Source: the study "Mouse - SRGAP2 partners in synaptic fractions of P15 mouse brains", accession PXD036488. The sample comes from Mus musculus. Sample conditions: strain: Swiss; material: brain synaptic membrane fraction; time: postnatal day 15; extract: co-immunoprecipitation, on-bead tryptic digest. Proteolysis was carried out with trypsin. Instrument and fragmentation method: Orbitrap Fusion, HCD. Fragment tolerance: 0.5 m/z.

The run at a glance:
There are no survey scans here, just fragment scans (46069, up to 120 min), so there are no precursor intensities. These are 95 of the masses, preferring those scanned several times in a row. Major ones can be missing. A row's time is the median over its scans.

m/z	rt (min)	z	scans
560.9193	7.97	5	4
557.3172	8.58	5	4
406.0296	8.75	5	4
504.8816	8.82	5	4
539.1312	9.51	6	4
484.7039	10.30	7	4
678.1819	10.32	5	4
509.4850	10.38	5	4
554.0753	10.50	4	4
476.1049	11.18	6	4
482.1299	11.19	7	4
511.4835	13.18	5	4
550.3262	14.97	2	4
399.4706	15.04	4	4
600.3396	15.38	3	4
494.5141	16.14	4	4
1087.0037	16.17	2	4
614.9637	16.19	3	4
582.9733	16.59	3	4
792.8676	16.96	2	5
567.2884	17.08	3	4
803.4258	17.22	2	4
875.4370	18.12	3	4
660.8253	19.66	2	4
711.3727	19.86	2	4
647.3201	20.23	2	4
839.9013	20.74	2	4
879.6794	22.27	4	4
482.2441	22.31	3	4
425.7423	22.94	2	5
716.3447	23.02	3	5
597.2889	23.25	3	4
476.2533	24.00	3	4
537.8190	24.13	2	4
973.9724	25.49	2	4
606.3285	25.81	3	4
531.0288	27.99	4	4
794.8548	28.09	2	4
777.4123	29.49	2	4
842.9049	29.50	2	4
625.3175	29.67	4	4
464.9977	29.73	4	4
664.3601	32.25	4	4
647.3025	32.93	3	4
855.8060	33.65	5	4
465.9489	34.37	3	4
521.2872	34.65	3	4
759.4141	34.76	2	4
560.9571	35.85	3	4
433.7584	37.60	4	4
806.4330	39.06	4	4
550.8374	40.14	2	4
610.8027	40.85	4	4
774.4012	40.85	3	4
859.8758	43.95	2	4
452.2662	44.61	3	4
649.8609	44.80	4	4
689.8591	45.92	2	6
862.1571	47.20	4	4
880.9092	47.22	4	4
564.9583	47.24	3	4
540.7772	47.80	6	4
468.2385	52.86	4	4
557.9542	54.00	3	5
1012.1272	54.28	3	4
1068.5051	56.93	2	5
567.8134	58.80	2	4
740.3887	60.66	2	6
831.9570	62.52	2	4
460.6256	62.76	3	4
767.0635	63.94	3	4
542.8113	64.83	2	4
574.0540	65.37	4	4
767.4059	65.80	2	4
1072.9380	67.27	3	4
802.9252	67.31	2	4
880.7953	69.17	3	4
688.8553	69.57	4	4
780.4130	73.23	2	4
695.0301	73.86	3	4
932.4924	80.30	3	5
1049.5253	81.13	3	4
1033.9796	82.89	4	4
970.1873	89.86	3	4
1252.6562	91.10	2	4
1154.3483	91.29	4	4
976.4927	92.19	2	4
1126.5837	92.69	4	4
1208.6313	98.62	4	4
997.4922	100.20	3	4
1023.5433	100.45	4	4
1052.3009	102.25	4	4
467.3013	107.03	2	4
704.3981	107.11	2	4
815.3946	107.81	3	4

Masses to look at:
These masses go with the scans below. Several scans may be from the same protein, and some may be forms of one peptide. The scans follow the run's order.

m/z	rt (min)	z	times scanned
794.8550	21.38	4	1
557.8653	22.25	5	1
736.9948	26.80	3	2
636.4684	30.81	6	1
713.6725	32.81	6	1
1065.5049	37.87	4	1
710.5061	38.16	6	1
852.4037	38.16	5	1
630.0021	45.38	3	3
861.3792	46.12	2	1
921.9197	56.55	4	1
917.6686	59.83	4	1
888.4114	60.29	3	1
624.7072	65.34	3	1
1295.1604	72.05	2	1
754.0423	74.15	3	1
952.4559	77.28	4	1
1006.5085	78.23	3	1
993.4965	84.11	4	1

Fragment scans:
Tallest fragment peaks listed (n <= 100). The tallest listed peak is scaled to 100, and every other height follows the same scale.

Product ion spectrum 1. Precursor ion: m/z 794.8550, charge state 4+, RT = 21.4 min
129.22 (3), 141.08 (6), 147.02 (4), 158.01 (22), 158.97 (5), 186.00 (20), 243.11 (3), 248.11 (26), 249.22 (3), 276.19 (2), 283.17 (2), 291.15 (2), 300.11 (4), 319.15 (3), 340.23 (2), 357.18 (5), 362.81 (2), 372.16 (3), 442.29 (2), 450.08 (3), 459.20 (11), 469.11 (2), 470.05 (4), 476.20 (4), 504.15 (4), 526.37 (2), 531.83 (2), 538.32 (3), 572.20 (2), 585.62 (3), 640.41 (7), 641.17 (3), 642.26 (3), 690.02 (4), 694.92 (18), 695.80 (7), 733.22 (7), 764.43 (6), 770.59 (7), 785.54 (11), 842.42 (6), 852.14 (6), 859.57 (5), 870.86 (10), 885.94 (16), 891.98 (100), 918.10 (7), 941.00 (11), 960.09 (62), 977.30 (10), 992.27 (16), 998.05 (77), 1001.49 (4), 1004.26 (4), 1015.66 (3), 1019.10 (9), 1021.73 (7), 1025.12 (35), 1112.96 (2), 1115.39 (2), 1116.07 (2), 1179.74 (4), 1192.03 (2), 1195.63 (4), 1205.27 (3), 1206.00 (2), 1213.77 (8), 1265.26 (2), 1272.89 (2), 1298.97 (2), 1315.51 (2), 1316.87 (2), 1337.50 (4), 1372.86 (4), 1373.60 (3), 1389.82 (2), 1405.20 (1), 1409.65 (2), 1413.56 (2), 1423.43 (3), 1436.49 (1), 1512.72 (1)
Shortlist:
- NANGFPYREEEEGAFGEHRSQGTYSDTK: almost certain, 99%
From: Microtubule-associated protein 2 (Map2, P20357)
Fragment annotation:
147.02,y_1
158.01,a_2
186.00,b_2
248.11,y_2
300.11,b_3
357.18,b_4
476.20,a_5
504.15,b_5
640.41,y_11^2
764.43,b_7
842.42,y_15^2
870.86,y_16^2
885.94,y_23-H2O^3
891.98,y_23^3
941.00,y_24^3 or b_17-NH3^2
960.09,y_25^3
977.30,b_26^3
992.27,y_26-NH3^3 or y_26-H2O^3
998.05,y_26^3

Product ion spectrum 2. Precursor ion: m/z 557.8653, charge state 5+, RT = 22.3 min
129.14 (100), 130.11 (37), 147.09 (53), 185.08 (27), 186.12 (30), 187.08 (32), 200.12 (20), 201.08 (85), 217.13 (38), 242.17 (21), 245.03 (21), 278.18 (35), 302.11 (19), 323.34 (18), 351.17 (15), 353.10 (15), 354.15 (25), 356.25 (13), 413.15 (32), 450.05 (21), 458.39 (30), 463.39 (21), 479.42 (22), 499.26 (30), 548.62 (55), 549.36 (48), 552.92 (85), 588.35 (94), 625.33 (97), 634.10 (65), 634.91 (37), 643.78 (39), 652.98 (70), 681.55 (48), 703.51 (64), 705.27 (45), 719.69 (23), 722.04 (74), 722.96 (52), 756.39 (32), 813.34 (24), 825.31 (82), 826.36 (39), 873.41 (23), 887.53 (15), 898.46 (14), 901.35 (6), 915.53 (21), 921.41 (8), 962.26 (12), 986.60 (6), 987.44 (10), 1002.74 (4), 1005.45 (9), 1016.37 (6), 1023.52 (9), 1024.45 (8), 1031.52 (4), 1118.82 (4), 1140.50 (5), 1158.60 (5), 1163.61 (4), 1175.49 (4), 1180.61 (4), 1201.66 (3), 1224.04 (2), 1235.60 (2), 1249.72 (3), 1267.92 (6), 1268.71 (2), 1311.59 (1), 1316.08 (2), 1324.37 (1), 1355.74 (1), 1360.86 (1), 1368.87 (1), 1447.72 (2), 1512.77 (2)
Shortlist:
- DEGKAPHWTSASLTEAAAHPHSPEMK: almost certain, 99%
From: Microtubule-associated protein 2 (Map2, P20357)
Fragment annotation:
129.14,y_1-H2O
147.09,y_1
217.13,a_2
245.03,b_2
278.18,y_2
302.11,b_3
413.15,y_7^2 or b_4-NH3
552.92,y_10^2
588.35,y_11^2
652.98,y_12^2
703.51,y_13^2
825.31,y_7
826.36,y_7 isotope
873.41,y_17-H2O^2
921.41,b_8
962.26,y_8
1005.45,b_9-NH3
1016.37,y_9-NH3
1158.60,y_11-NH3
1163.61,b_11-NH3
1175.49,y_11
1180.61,b_11
1249.72,b_12-H2O

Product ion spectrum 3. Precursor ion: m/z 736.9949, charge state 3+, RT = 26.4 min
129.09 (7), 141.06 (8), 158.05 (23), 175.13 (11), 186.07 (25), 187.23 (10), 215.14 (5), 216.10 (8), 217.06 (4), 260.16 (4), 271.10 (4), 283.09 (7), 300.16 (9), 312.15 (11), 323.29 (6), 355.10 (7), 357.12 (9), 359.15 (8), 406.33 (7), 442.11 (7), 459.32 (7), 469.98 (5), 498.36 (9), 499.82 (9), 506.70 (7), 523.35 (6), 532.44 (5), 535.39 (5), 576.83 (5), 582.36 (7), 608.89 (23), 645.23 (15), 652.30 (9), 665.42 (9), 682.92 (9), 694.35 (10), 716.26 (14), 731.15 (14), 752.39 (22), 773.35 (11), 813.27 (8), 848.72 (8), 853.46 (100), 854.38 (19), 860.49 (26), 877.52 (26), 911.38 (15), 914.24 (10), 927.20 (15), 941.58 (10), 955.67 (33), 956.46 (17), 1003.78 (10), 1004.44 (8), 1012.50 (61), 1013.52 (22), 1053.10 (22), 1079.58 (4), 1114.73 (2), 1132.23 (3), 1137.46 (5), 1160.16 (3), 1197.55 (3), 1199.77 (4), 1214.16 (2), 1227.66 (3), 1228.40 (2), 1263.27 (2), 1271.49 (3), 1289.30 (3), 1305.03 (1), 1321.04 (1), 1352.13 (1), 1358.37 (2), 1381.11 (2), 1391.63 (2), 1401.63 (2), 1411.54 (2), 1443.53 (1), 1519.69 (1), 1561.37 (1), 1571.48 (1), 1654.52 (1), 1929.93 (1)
Relative to scan 1, this peptide measures about 967.43 Da lighter. Recurring here: scan 1's b_2, b_3 and b_4. Moved by the same mass, divided by the ion's charge: scan 1's y_15^2 to 359.15 (y_6^2 here).
Shortlist:
- NANGFPYREEEEGAFGEHR: almost certain, 99%
From: Microtubule-associated protein 2 (Map2, P20357)
Fragment annotation:
158.05,a_2 or y_1-NH3
175.13,y_1
186.07,b_2
283.09,b_3-NH3
300.16,b_3
312.15,y_2
323.29,y_5^2
357.12,b_4
359.15,y_6^2
498.36,y_4
645.23,y_5 or y_11^2
716.26,y_6
731.15,p-H2O^3
773.35,y_7
853.46,y_14^2
927.20,y_15^2
955.67,y_16^2
1012.50,y_17^2
1271.49,y_11-H2O

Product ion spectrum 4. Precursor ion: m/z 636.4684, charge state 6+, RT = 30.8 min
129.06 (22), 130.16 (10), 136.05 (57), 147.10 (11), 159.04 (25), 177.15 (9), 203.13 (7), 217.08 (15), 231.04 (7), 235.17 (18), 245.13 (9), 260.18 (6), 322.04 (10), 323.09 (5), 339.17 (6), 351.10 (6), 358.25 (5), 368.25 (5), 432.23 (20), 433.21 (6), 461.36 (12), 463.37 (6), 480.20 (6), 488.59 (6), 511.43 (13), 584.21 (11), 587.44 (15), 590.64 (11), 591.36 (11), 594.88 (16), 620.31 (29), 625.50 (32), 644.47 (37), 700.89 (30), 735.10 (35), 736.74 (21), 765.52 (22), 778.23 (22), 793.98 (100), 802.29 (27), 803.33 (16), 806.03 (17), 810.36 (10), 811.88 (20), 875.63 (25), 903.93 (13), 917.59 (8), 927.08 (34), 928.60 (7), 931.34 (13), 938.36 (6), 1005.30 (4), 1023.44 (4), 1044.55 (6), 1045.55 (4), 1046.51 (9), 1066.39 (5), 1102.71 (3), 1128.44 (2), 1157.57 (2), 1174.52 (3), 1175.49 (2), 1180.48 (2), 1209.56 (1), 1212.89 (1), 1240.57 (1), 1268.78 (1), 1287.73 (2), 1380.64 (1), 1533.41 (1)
Shortlist:
- DEGKAPHWTSASLTEAAAHPHSPEMKDQGGAGEGLSR as its M+1 isotope: almost certain, 99%
From: Microtubule-associated protein 2 (Map2, P20357)
Fragment annotation:
159.04,imm(W)
217.08,a_2 or y_4^2
245.13,b_2 or y_2-NH3
358.25,y_3-NH3
368.25,b_7^2
432.23,y_4
433.21,y_4 isotope
461.36,b_8^2
590.64,b_11^2
625.50,b_12-H2O^2
735.10,y_22^3 or b_7
778.23,y_23^3
793.98,b_23^3
811.88,y_24^3
927.08,y_18^2
931.34,y_10
1005.30,b_9-NH3
1046.51,y_11
1066.39,y_21^2
1174.52,y_12
1175.49,y_12 isotope
1180.48,b_11
1287.73,y_13-H2O
1380.64,b_13

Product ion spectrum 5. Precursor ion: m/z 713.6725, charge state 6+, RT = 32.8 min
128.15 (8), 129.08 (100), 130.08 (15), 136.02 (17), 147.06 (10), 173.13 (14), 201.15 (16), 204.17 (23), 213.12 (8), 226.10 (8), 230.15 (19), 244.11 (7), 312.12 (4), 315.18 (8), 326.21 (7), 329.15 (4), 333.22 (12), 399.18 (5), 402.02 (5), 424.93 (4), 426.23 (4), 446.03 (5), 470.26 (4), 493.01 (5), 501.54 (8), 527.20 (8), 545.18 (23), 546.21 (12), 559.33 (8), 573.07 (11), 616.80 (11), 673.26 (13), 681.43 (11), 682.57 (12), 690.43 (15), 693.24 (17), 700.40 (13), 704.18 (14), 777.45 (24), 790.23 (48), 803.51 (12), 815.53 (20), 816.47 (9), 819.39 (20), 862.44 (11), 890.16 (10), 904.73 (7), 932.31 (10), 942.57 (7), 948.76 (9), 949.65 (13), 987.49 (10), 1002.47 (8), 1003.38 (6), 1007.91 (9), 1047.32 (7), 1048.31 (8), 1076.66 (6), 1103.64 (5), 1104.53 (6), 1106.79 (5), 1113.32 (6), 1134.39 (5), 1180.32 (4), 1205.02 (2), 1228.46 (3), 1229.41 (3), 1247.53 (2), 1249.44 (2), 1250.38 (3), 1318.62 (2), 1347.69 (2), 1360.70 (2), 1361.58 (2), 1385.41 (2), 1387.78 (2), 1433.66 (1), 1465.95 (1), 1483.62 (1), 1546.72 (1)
Shortlist:
- VTKPDLVHQEAVDKEESYESSGEHESLTM[Oxidation]ESLKPDEGK as its M+3 isotope: highly likely, 90%
- VTKPDLVHQ[Deamidated]EAVDKEESYESSGEHESLTM[Oxidation]ESLKPDEGK as its M+2 isotope: less likely, 5%
A deamidated peptide is hard to tell from a heavier isotope of the unmodified one.
From: Microtubule-associated protein 2 (Map2, P20357)
Fragment annotation for the leading candidate:
129.08,y_1-H2O
136.02,imm(Y)
147.06,y_1
173.13,a_2
201.15,b_2
204.17,y_2
312.12,b_3-NH3
315.18,y_3-H2O
329.15,b_3
333.22,y_3
426.23,b_4
446.03,b_8^2
527.20,y_5-H2O
545.18,y_5
673.26,y_6
682.57,y_12^2
693.24,y_19^3
790.23,y_14^2 or y_21^3
819.39,y_22^3
862.44,y_23^3 or a_8
1002.47,y_9
1003.38,y_9 isotope
1103.64,y_20^2
1228.46,y_22^2

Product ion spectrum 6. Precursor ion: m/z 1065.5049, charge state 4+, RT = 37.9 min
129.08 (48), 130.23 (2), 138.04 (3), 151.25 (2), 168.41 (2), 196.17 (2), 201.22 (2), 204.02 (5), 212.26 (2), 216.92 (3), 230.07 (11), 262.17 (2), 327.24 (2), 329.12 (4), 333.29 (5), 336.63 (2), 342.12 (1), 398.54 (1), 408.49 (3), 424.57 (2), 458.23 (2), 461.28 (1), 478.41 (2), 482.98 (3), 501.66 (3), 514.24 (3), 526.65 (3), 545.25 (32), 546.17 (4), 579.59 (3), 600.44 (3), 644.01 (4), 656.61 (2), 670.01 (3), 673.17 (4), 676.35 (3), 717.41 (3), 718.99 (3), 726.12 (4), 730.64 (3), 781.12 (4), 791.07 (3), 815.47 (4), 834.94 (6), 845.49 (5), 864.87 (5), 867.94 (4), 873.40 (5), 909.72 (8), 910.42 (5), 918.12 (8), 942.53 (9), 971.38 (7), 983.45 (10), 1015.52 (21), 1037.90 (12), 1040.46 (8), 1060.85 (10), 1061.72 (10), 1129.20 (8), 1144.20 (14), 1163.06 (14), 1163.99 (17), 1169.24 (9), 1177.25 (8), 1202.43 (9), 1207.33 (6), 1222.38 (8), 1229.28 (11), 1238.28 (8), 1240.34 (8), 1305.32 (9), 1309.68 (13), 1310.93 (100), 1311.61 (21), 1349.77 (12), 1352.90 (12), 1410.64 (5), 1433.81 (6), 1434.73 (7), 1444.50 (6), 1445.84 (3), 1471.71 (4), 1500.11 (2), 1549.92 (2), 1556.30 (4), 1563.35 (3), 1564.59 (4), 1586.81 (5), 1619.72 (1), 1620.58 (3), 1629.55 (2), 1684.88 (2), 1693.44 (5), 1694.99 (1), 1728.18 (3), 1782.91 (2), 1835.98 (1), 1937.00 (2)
Shortlist:
- VTKPDLVHQEAVDKEESYESSGEHESLTMESLKPDEGK as its M+1 isotope: highly likely, 85%
- something unlisted: less likely, 15%
From: Microtubule-associated protein 2 (Map2, P20357)
Fragment annotation:
129.08,y_1-H2O
201.22,b_2
204.02,y_2
329.12,b_3
333.29,y_3
545.25,y_5
546.17,y_5 isotope
673.17,y_6
781.12,b_14^2
845.49,b_15^2
909.72,b_16^2
942.53,b_25^3
1037.90,y_28^3
1060.85,p-H2O^4
1169.24,y_31^3
1177.25,y_21^2
1202.43,y_32^3
1309.68,b_35^3
1310.93,y_35^3
1349.77,y_24^2
1434.73,y_13
1556.30,y_28^2
1563.35,b_28^2
1693.44,b_30^2

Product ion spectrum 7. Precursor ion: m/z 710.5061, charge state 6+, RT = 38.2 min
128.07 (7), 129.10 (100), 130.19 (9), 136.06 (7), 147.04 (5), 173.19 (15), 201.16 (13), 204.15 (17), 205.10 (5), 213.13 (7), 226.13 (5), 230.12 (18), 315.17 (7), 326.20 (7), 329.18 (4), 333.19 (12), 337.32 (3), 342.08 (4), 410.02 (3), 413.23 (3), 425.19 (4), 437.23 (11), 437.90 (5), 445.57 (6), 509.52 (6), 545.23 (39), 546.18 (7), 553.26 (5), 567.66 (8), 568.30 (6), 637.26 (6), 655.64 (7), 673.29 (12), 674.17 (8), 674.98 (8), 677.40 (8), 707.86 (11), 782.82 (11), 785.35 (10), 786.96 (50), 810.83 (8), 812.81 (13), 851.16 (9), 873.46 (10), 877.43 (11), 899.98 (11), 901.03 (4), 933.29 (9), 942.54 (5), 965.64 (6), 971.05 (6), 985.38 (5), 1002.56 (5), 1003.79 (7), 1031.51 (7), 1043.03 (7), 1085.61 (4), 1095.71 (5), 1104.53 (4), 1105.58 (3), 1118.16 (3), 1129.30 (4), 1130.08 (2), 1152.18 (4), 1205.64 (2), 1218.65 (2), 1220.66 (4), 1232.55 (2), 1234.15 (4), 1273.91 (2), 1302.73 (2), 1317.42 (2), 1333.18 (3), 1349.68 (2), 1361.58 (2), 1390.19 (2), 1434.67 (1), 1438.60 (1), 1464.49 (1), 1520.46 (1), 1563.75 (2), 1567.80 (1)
Shortlist:
- VTKPDLVHQEAVDKEESYESSGEHESLTMESLKPDEGK: almost certain, 99%
From: Microtubule-associated protein 2 (Map2, P20357)
Fragment annotation:
129.10,y_1-H2O
136.06,imm(Y)
147.04,y_1
173.19,a_2
201.16,b_2
204.15,y_2
315.17,y_3-H2O
329.18,b_3
333.19,y_3
337.32,y_6^2
437.23,y_8^2
545.23,y_5
546.18,y_5 isotope
637.26,b_6-NH3
673.29,y_6
782.82,y_14^2
785.35,y_21^3
810.83,b_22^3
851.16,y_15^2 or y_23-H2O^3
873.46,y_8
899.98,y_24^3
1002.56,y_9
1095.71,y_20^2
1218.65,b_11
1220.66,y_22^2
1349.68,y_24^2
1434.67,y_13
1563.75,y_14

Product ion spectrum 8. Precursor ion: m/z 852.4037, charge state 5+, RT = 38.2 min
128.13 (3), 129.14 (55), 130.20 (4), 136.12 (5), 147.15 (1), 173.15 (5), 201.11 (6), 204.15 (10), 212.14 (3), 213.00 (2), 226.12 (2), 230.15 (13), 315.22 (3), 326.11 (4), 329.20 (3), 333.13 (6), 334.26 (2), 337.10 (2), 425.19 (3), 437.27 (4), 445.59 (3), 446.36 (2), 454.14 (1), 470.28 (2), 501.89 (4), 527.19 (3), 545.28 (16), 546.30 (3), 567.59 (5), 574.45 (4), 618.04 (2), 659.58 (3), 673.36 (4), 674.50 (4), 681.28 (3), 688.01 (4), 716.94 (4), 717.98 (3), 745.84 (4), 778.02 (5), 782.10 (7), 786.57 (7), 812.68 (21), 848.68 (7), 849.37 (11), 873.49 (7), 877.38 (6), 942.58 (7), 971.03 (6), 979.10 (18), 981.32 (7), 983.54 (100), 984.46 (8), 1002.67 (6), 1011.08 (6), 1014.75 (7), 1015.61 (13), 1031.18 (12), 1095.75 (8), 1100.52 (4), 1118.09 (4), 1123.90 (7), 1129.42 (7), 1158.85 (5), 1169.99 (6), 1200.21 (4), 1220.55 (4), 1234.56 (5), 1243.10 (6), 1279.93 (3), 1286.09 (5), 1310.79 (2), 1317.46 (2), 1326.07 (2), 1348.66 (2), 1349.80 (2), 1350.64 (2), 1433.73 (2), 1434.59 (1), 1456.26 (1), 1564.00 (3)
The same neutral mass as scan 7, in a different charge state and at about the same time. The peaks in common include scan 7's y_2, y_3, y_5, y_6, y_9, y_20^2, y_22^2 and y_24^2.
Shortlist:
- VTKPDLVHQEAVDKEESYESSGEHESLTMESLKPDEGK: almost certain, 99%
From: Microtubule-associated protein 2 (Map2, P20357)
Fragment annotation:
129.14,y_1-H2O
136.12,imm(Y)
147.15,y_1
173.15,a_2
201.11,b_2
204.15,y_2
315.22,y_3-H2O
329.20,b_3
333.13,y_3
501.89,y_9^2
527.19,y_5-H2O
545.28,y_5
546.30,y_5 isotope
574.45,b_10^2
659.58,b_12^2
673.36,y_6
674.50,y_12^2
716.94,b_13^2
786.57,y_7
1002.67,y_9
1031.18,y_19^2
1095.75,y_20^2
1220.55,y_22^2
1234.56,y_11
1349.80,y_24^2

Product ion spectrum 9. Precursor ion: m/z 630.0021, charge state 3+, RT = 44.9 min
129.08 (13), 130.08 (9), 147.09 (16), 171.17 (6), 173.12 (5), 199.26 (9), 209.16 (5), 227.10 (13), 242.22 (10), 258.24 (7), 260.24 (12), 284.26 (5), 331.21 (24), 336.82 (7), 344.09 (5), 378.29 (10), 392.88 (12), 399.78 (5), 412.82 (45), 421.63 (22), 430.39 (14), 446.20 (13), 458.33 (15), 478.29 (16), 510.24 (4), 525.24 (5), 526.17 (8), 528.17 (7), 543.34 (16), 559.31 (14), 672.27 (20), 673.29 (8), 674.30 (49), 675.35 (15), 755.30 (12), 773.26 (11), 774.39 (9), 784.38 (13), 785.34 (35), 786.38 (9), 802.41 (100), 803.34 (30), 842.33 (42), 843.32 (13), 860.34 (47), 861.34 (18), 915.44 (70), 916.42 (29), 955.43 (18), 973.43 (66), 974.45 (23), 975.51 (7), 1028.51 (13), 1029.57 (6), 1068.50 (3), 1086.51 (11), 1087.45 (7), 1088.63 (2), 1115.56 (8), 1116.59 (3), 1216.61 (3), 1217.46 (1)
Shortlist:
- KETSPETSLIQDEVALK: almost certain, 99%
From: Microtubule-associated protein 2 (Map2, P20357)
Fragment annotation:
129.08,y_1-H2O
147.09,y_1
242.22,y_2-H2O
258.24,b_2
260.24,y_2
331.21,y_3
336.82,b_6^2
421.63,b_8-H2O^2
430.39,y_4
446.20,b_4
458.33,y_8^2
478.29,b_9-H2O^2
525.24,b_5-H2O
526.17,b_5-NH3
543.34,b_5
559.31,y_5
672.27,b_6
674.30,y_6
675.35,y_6 isotope
755.30,b_7-H2O
773.26,b_7
784.38,y_7-H2O
785.34,y_7-NH3
786.38,y_7-NH3 isotope
802.41,y_7
803.34,y_7 isotope
842.33,b_8-H2O
843.32,b_8-H2O isotope
860.34,b_8
861.34,b_8 isotope
915.44,y_8
916.42,y_8 isotope
955.43,b_9-H2O
973.43,b_9
974.45,b_9 isotope
1028.51,y_9
1029.57,y_9 isotope
1068.50,b_10-H2O
1086.51,b_10
1087.45,b_10 isotope
1115.56,y_10
1116.59,y_10 isotope
1216.61,y_11
1217.46,y_11 isotope

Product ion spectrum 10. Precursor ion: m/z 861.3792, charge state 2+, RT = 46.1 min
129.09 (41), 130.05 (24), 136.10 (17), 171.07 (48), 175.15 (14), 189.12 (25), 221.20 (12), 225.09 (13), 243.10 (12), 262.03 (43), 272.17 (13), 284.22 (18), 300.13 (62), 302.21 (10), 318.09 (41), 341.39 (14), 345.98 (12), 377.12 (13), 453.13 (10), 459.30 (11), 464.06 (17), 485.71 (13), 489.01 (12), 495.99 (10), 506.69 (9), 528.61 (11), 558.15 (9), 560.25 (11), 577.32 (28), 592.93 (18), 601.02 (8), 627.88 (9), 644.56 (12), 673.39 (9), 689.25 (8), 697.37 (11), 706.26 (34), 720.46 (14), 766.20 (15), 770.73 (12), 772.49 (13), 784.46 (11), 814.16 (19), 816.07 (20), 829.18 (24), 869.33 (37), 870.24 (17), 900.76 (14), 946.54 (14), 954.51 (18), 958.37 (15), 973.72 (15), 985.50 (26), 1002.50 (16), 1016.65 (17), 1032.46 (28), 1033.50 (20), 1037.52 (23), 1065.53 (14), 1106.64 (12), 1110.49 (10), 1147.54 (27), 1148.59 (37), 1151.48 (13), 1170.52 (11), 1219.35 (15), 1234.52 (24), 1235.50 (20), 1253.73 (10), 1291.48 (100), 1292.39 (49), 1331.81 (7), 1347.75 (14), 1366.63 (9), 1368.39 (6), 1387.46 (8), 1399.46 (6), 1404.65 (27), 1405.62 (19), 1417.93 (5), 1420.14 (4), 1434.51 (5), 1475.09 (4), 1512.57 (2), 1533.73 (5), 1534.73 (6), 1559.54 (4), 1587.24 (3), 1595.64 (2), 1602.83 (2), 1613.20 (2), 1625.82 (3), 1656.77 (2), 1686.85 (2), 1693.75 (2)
Shortlist:
- STELGSDYYELSDSR: almost certain, 99%
From: Microtubule-associated protein 2 (Map2, P20357)
Fragment annotation:
136.10,imm(Y)
171.07,b_2-H2O
175.15,y_1
189.12,b_2
262.03,y_2
300.13,b_3-H2O
318.09,b_3
377.12,y_3
464.06,y_4
560.25,y_5-NH3
577.32,y_5
689.25,y_6-NH3
706.26,y_6
869.33,y_7
870.24,y_7 isotope
1032.46,y_8
1033.50,y_8 isotope
1147.54,y_9
1234.52,y_10
1235.50,y_10 isotope
1291.48,y_11
1292.39,y_11 isotope
1387.46,y_12-NH3
1404.65,y_12
1405.62,y_12 isotope
1533.73,y_13

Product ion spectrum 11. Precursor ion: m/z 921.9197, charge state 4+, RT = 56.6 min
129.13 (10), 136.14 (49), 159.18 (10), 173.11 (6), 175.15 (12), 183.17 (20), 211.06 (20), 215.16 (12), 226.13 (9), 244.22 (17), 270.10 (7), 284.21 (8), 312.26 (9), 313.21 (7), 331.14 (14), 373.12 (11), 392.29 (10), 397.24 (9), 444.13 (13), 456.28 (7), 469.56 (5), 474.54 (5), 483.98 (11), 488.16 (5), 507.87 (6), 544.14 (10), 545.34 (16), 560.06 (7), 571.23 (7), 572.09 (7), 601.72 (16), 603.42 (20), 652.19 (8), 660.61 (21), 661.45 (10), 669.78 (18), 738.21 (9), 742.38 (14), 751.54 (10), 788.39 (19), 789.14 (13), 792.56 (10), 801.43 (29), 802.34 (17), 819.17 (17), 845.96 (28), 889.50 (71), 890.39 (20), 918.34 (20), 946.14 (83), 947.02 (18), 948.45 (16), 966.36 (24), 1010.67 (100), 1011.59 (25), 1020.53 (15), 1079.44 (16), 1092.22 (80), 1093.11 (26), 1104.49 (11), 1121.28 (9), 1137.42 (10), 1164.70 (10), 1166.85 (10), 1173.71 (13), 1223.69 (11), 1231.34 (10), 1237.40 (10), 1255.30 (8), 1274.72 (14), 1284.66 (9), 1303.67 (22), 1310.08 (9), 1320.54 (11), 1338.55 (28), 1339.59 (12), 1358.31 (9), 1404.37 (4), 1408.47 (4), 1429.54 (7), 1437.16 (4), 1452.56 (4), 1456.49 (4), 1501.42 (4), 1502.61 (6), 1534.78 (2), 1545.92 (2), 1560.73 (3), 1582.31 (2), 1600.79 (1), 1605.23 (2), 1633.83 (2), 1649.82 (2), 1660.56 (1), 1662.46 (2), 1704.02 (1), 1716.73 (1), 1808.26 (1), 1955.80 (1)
Shortlist:
- EDM[Oxidation]TRSTELGSDYYELSDSRGSAQESLDTISPK as its M+1 isotope: almost certain, 99%
From: Microtubule-associated protein 2 (Map2, P20357)
Fragment annotation:
129.13,y_1-H2O
136.14,imm(Y)
226.13,y_2-H2O
244.22,y_2
331.14,y_3
483.98,b_8^2
545.34,y_5
669.78,b_12^2
751.54,b_13^2
788.39,y_15^2
845.96,y_16^2
889.50,y_17^2
946.14,y_18^2
948.45,b_8-H2O
966.36,b_8
1010.67,y_19^2
1079.44,b_9
1092.22,y_20^2
1164.70,y_21-H2O^2
1173.71,y_21^2
1231.34,y_22^2
1274.72,y_23^2
1320.54,b_12-H2O
1338.55,b_12
1339.59,b_12 isotope
1456.49,b_26^2

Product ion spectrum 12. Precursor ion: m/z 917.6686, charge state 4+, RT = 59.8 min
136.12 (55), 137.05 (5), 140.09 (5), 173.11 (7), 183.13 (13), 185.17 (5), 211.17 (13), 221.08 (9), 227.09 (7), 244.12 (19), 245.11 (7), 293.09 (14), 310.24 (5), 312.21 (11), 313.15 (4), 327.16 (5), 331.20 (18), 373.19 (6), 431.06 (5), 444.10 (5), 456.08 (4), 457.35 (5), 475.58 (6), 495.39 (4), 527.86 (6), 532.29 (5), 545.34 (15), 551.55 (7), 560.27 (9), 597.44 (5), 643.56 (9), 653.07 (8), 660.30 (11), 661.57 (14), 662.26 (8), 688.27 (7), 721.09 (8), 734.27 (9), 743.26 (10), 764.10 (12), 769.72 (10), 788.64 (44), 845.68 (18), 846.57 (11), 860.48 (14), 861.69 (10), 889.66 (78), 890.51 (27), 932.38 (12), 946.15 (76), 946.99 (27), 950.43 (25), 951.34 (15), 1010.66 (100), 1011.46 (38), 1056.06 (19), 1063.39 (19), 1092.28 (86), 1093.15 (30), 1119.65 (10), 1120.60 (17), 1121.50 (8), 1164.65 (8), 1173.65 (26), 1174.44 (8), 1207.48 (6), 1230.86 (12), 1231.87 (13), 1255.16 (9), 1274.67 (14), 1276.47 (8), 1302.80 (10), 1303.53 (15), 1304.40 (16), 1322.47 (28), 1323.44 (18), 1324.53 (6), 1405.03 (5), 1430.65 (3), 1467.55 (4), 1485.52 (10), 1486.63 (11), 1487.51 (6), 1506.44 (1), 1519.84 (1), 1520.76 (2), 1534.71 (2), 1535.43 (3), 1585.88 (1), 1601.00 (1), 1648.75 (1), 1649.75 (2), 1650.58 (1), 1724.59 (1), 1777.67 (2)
Shortlist:
- EDMTRSTELGSDYYELSDSRGSAQESLDTISPK: almost certain, 99%
From: Microtubule-associated protein 2 (Map2, P20357)
Fragment annotation:
136.12,imm(Y)
244.12,y_2
331.20,y_3
431.06,y_8^2
444.10,y_4
475.58,b_8^2
495.39,y_9^2
532.29,b_9^2
545.34,y_5
660.30,y_6
662.26,b_12^2
743.26,b_13^2
788.64,y_15^2
860.48,y_8
889.66,y_17^2
932.38,b_8-H2O
946.15,y_18^2 or b_16^2
950.43,b_8
951.34,b_8 isotope
1010.66,y_19^2
1063.39,b_9
1092.28,y_20^2
1120.60,b_10
1121.50,b_10 isotope
1164.65,y_21-H2O^2
1173.65,y_21^2
1207.48,b_11
1274.67,y_23^2
1303.53,y_24^2
1304.40,b_12-H2O
1322.47,b_12
1323.44,b_12 isotope
1467.55,b_13-H2O
1485.52,b_13
1486.63,b_13 isotope
1648.75,b_14
1649.75,b_14 isotope

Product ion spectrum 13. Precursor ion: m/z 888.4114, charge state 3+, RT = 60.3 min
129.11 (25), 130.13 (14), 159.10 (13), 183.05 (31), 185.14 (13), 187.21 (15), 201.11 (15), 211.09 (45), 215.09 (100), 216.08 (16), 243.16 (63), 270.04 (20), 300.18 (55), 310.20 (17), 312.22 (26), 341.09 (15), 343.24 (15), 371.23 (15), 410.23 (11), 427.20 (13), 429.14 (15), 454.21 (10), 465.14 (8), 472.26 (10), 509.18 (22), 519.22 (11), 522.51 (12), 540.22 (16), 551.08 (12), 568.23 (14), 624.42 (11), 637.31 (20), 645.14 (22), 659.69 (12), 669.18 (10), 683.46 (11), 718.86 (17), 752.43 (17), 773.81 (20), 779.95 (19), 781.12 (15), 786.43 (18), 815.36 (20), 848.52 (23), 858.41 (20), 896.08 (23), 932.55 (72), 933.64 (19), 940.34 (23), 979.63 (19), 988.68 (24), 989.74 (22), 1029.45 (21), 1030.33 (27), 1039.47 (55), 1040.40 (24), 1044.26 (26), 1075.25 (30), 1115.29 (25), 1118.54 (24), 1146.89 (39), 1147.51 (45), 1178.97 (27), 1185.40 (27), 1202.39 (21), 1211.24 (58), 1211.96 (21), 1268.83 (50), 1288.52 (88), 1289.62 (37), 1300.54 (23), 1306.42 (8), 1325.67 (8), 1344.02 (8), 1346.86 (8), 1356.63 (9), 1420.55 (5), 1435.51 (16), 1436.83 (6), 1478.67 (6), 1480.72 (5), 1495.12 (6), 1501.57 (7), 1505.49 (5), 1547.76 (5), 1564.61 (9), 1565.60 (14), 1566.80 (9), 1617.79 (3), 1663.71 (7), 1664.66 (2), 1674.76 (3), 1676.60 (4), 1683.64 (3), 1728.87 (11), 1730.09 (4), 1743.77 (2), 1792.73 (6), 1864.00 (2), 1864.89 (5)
Shortlist:
- LEGAGSATIAEVEM[Oxidation]PFYEDKSGMSK: almost certain, 99%
From: Microtubule-associated protein 2 (Map2, P20357)
Fragment annotation:
129.11,y_1-H2O
183.05,y_3^2
215.09,a_2
243.16,b_2
300.18,b_3
371.23,b_4
410.23,b_5-H2O
509.18,y_5
568.23,b_7-H2O
637.31,y_6
659.69,y_17^3
752.43,y_7
773.81,y_13-H2O^2
932.55,y_16^2
1039.47,y_18^2
1044.26,y_9
1075.25,y_19^2
1118.54,y_20^2
1147.51,y_21^2
1211.24,y_23^2
1288.52,y_11
1289.62,y_11 isotope
1435.51,y_12
1547.76,y_13-NH3
1564.61,y_13
1663.71,y_14
1664.66,y_14 isotope
1792.73,y_15
1864.00,y_16

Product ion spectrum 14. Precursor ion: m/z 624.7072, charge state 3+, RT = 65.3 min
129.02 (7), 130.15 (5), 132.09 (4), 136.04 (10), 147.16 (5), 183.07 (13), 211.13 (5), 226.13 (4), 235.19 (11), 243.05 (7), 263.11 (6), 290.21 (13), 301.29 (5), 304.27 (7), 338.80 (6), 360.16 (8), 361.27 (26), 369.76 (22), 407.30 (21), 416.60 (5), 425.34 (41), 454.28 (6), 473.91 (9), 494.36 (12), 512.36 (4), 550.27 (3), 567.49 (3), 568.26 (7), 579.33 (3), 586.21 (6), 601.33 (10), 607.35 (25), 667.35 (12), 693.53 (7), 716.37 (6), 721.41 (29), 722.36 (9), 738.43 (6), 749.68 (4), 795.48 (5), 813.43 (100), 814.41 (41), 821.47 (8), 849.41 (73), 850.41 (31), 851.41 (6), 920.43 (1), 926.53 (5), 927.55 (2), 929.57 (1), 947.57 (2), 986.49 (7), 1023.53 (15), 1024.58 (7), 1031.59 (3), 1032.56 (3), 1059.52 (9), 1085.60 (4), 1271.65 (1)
Shortlist:
- [Gln->pyro-Glu]-QLRLINQPLPDLKNVK: almost certain, 99%
From: Microtubule-associated protein 2 (Map2, P20357)
Fragment annotation:
129.02,y_1-H2O
147.16,y_1
301.29,y_5^2
304.27,b_5^2
360.16,y_3
361.27,b_6^2
407.30,y_7^2
425.34,b_7^2
473.91,b_8^2
494.36,b_4
512.36,y_9^2
601.33,y_5
607.35,b_5
716.37,y_6
721.41,b_6
722.36,b_6 isotope
795.48,y_7-H2O
813.43,y_7
814.41,y_7 isotope
821.47,a_7
849.41,b_7
850.41,b_7 isotope
926.53,y_8
927.55,y_8 isotope
1023.53,y_9
1024.58,y_9 isotope
1059.52,b_9
1271.65,b_11

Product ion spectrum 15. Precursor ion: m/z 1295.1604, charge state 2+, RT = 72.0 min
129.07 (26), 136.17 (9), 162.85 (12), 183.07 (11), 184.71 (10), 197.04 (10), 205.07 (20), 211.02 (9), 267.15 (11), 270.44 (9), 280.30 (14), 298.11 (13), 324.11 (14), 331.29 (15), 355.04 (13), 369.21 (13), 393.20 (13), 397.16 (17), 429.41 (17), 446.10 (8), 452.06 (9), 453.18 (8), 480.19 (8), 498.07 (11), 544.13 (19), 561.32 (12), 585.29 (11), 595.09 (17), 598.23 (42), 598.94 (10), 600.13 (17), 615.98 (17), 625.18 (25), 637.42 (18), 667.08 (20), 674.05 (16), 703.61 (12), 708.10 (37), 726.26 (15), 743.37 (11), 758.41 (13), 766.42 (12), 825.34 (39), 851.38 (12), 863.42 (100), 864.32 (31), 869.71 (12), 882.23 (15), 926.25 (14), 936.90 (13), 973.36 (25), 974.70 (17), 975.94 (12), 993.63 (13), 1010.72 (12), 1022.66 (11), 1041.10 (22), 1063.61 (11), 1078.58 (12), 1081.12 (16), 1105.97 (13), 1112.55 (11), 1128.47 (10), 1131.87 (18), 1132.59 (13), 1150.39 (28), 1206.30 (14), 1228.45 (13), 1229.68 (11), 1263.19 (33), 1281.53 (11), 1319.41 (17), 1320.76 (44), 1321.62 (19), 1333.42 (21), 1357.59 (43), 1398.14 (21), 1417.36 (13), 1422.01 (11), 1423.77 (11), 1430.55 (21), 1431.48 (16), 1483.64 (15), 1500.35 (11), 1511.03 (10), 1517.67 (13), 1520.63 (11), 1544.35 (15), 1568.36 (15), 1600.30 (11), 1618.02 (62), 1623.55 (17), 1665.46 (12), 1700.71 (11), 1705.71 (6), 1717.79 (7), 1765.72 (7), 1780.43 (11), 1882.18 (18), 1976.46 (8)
Shortlist:
- [Gln->pyro-Glu]-QSTEPSIVM[Oxidation]PSIGLSAEPPAPKEPK: highly likely, 90%
From: Microtubule-associated protein 2 (Map2, P20357)
Fragment annotation:
129.07,y_1-H2O
355.04,y_3-H2O
498.07,a_5
585.29,a_6
595.09,b_6-H2O
598.23,y_5
708.10,b_7-H2O
726.26,b_7
766.42,y_7
825.34,b_8
863.42,y_8
864.32,y_8 isotope
1063.61,y_10
1081.12,y_21^2
1128.47,a_11
1132.59,y_11-H2O
1150.39,y_11
1320.76,y_13
1321.62,y_13 isotope
1520.63,y_15
1618.02,y_16

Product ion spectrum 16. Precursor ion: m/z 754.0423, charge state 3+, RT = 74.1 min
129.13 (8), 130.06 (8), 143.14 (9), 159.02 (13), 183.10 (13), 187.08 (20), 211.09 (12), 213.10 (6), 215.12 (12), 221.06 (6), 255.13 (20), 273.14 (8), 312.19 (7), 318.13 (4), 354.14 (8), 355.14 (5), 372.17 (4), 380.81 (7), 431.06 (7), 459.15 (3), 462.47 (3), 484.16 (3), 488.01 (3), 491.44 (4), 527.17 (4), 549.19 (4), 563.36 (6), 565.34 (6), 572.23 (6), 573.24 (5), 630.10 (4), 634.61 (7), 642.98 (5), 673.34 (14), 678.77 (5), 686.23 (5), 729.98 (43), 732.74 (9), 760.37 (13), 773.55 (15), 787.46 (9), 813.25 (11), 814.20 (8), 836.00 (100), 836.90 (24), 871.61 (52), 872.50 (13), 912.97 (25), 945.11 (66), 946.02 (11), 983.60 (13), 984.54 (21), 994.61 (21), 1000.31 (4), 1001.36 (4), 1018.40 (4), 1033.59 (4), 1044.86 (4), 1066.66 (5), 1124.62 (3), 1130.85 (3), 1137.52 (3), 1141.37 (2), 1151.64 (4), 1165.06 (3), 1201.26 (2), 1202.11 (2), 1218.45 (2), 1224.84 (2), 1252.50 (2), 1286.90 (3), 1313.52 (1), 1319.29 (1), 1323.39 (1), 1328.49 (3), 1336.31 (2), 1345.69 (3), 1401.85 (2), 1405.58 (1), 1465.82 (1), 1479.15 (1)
Shortlist:
- NGTVM[Oxidation]APDLPEMLDLAGTRSR: almost certain, 99%
From: Microtubule-associated protein 2 (Map2, P20357)
Fragment annotation:
255.13,b_3-H2O
273.14,b_3
354.14,b_4-H2O
372.17,b_4
380.81,y_7^2
572.23,b_6-H2O
673.34,y_12^2
729.98,y_13^2
760.37,y_7
787.46,y_14^2
836.00,y_15^2
871.61,y_16^2 or b_17^2
912.97,b_18-H2O^2
945.11,y_17^2
994.61,y_18^2
1000.31,b_19^2
1141.37,b_11
1345.69,y_12

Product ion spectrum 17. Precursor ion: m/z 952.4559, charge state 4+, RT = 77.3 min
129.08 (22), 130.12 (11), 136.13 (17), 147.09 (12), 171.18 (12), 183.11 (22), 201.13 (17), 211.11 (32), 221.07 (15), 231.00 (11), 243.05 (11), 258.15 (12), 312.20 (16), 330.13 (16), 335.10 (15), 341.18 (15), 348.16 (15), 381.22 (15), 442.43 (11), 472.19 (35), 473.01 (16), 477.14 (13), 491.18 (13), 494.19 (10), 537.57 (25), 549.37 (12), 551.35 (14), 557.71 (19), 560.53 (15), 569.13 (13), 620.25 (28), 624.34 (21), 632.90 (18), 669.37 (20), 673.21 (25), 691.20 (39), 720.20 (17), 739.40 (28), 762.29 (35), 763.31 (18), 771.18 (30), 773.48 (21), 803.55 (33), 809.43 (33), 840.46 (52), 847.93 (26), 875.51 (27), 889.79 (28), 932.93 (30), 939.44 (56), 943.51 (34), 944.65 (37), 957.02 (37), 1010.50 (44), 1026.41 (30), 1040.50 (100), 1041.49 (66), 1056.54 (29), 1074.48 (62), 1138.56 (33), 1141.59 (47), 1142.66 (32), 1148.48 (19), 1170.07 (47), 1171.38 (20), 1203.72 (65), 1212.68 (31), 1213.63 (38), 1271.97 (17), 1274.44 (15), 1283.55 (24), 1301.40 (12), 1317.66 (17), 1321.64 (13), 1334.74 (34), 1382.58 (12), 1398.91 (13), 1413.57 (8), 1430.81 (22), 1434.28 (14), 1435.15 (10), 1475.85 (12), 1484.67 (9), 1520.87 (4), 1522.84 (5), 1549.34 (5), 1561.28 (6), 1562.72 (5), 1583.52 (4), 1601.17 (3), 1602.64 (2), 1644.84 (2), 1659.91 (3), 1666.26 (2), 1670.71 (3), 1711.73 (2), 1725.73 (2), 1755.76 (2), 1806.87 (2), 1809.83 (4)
Shortlist:
- EDQKGQEHTIDELKQDSFPISLEQAVTDAAM[Oxidation]TSK as its M+1 isotope: more likely than not, 80%
- EDQKGQEHTIDELKQDSFPISLEQ[Deamidated]AVTDAAM[Oxidation]TSK: less likely, 10%
- something unlisted: less likely, 10%
From: Microtubule-associated protein 2 (Map2, P20357)
Fragment annotation for the leading candidate:
129.08,y_1-H2O
147.09,y_1
335.10,y_3
624.34,y_6
669.37,b_6-NH3
739.40,y_7
809.43,b_21^3
840.46,y_8
932.93,b_24^3
939.44,y_9
1010.50,y_10
1138.56,y_11
1148.48,b_10-H2O
1170.07,b_20^2
1213.63,b_21^2
1334.74,b_23^2
1382.58,a_12
1398.91,b_24^2
1434.28,b_25^2
1562.72,y_15-H2O
1659.91,y_16-H2O
1806.87,y_17-H2O

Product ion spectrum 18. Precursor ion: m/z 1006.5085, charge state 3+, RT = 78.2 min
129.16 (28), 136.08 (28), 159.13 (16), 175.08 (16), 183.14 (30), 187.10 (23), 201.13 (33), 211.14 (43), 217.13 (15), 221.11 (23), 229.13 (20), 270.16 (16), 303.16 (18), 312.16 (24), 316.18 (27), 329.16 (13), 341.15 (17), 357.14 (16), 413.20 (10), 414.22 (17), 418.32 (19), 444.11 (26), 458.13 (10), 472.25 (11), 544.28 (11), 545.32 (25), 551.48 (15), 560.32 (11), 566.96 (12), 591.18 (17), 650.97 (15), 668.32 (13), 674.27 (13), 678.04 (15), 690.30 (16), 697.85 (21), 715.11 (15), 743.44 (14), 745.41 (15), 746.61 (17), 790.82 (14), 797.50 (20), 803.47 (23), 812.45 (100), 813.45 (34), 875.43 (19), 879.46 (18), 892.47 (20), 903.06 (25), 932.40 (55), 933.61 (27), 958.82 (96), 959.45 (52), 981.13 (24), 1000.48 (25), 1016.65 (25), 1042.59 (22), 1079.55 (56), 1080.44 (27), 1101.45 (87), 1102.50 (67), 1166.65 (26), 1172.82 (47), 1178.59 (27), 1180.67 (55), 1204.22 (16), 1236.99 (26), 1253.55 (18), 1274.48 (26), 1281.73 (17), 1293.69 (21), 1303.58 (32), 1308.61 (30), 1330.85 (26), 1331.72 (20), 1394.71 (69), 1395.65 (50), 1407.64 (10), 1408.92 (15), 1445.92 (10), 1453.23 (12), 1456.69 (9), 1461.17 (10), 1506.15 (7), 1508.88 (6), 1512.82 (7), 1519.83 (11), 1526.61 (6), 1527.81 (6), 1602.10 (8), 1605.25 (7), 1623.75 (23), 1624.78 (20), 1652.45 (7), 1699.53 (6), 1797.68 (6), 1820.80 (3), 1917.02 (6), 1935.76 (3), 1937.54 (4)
Shortlist:
- DLQGMEGEKLPPVPFAQTFGTNLEDRK: almost certain, 99%
From: Microtubule-associated protein 2 (Map2, P20357)
Fragment annotation:
129.16,y_1-H2O
201.13,a_2
211.14,b_2-H2O
229.13,b_2
303.16,y_2
329.16,a_3
357.14,b_3
414.22,b_4
418.32,y_3
545.32,b_5
551.48,b_10^2
674.27,b_6
690.30,y_12^2
697.85,b_13^2
746.61,b_14^2
803.47,y_14-H2O^2
812.45,y_14^2
875.43,y_7
932.40,y_8
958.82,y_17^2
1000.48,p-H2O^3
1079.55,y_9
1080.44,y_9 isotope
1101.45,b_10
1102.50,b_10 isotope
1172.82,y_21^2
1180.67,y_10
1236.99,y_22^2
1293.69,y_23-H2O^2
1308.61,y_11
1394.71,b_13
1395.65,b_13 isotope
1526.61,y_13
1527.81,y_13 isotope
1623.75,y_14
1624.78,y_14 isotope
1820.80,b_17-NH3
1917.02,y_17

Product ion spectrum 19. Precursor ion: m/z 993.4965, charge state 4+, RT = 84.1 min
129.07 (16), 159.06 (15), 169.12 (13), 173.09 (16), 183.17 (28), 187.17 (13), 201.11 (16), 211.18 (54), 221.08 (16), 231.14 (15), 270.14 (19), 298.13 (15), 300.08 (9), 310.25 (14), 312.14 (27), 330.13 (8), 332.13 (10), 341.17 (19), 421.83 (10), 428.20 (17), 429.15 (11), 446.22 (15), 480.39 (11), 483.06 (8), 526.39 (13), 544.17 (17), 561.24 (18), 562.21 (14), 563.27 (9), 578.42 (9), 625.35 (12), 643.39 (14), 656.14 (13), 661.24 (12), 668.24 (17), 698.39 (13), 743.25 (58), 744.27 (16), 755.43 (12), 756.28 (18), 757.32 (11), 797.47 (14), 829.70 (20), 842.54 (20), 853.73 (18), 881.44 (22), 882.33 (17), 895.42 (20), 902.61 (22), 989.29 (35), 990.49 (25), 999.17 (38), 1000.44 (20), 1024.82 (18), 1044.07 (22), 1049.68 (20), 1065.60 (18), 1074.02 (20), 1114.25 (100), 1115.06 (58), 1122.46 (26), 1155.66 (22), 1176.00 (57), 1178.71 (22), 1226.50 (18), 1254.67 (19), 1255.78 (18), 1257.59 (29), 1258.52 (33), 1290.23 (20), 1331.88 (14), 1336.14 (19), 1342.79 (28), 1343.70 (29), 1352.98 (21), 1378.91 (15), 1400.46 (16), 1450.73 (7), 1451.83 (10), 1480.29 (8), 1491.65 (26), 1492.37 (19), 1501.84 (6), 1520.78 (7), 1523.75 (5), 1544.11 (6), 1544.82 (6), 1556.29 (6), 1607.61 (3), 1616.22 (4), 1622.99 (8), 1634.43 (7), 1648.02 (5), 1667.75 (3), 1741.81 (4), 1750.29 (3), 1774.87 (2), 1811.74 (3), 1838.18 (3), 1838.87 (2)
Shortlist:
- QSTEPSIVM[Oxidation]PSIGLSAEPPAPKEPKDWFIEMPTESK as its M+1 isotope: more likely than not, 75%
- something unlisted: less likely, 25%
From: Microtubule-associated protein 2 (Map2, P20357), if the peptide is right
Fragment annotation:
129.07,y_1-H2O
159.06,imm(W)
300.08,b_3-NH3
428.20,b_4-H2O
446.22,b_4 or y_4-H2O
561.24,y_5
743.25,b_7 or y_19^3
842.54,b_8
1065.60,y_18^2
1114.25,y_19^2
1176.00,y_32^3
1178.71,y_20^2
1257.59,y_22^2
1258.52,a_12
1342.79,y_24^2
1343.70,b_13
1491.65,y_27^2
1607.61,y_13

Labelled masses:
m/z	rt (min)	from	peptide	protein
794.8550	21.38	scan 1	NANGFPYREEEEGAFGEHRSQGTYSDTK	Map2
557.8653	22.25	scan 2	DEGKAPHWTSASLTEAAAHPHSPEMK	Map2
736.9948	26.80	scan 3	NANGFPYREEEEGAFGEHR	Map2
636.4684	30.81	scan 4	DEGKAPHWTSASLTEAAAHPHSPEMKDQGGAGEGLSR as its M+1 isotope	Map2
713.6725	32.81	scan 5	VTKPDLVHQEAVDKEESYESSGEHESLTM[Oxidation]ESLKPDEGK as its M+3 isotope	Map2
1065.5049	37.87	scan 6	VTKPDLVHQEAVDKEESYESSGEHESLTMESLKPDEGK as its M+1 isotope	Map2
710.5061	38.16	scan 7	VTKPDLVHQEAVDKEESYESSGEHESLTMESLKPDEGK	Map2
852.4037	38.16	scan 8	VTKPDLVHQEAVDKEESYESSGEHESLTMESLKPDEGK	Map2
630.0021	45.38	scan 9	KETSPETSLIQDEVALK	Map2
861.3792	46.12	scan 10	STELGSDYYELSDSR	Map2
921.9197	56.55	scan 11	EDM[Oxidation]TRSTELGSDYYELSDSRGSAQESLDTISPK as its M+1 isotope	Map2
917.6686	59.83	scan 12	EDMTRSTELGSDYYELSDSRGSAQESLDTISPK	Map2
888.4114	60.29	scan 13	LEGAGSATIAEVEM[Oxidation]PFYEDKSGMSK	Map2
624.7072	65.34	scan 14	[Gln->pyro-Glu]-QLRLINQPLPDLKNVK	Map2
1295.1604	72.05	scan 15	[Gln->pyro-Glu]-QSTEPSIVM[Oxidation]PSIGLSAEPPAPKEPK	Map2
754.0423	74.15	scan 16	NGTVM[Oxidation]APDLPEMLDLAGTRSR	Map2
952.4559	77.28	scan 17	EDQKGQEHTIDELKQDSFPISLEQAVTDAAM[Oxidation]TSK as its M+1 isotope (modification uncertain)	Map2
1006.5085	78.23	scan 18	DLQGMEGEKLPPVPFAQTFGTNLEDRK	Map2
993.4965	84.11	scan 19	QSTEPSIVM[Oxidation]PSIGLSAEPPAPKEPKDWFIEMPTESK as its M+1 isotope (uncertain)	Map2, if the peptide is right

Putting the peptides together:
- Scans 1, 2, 3, 4, 5, 6, 7, 8, 9, 10, 11, 12, 13, 14, 15, 16, 17 and 18: 14 peptides of Microtubule-associated protein 2 (Map2, P20357). These scans cover residues 7-71, 210-261, 480-513, 545-569, 578-610, 800-820, 1120-1174 and 1660-1675 of its 1828 residues. Scan 19 may belong here too.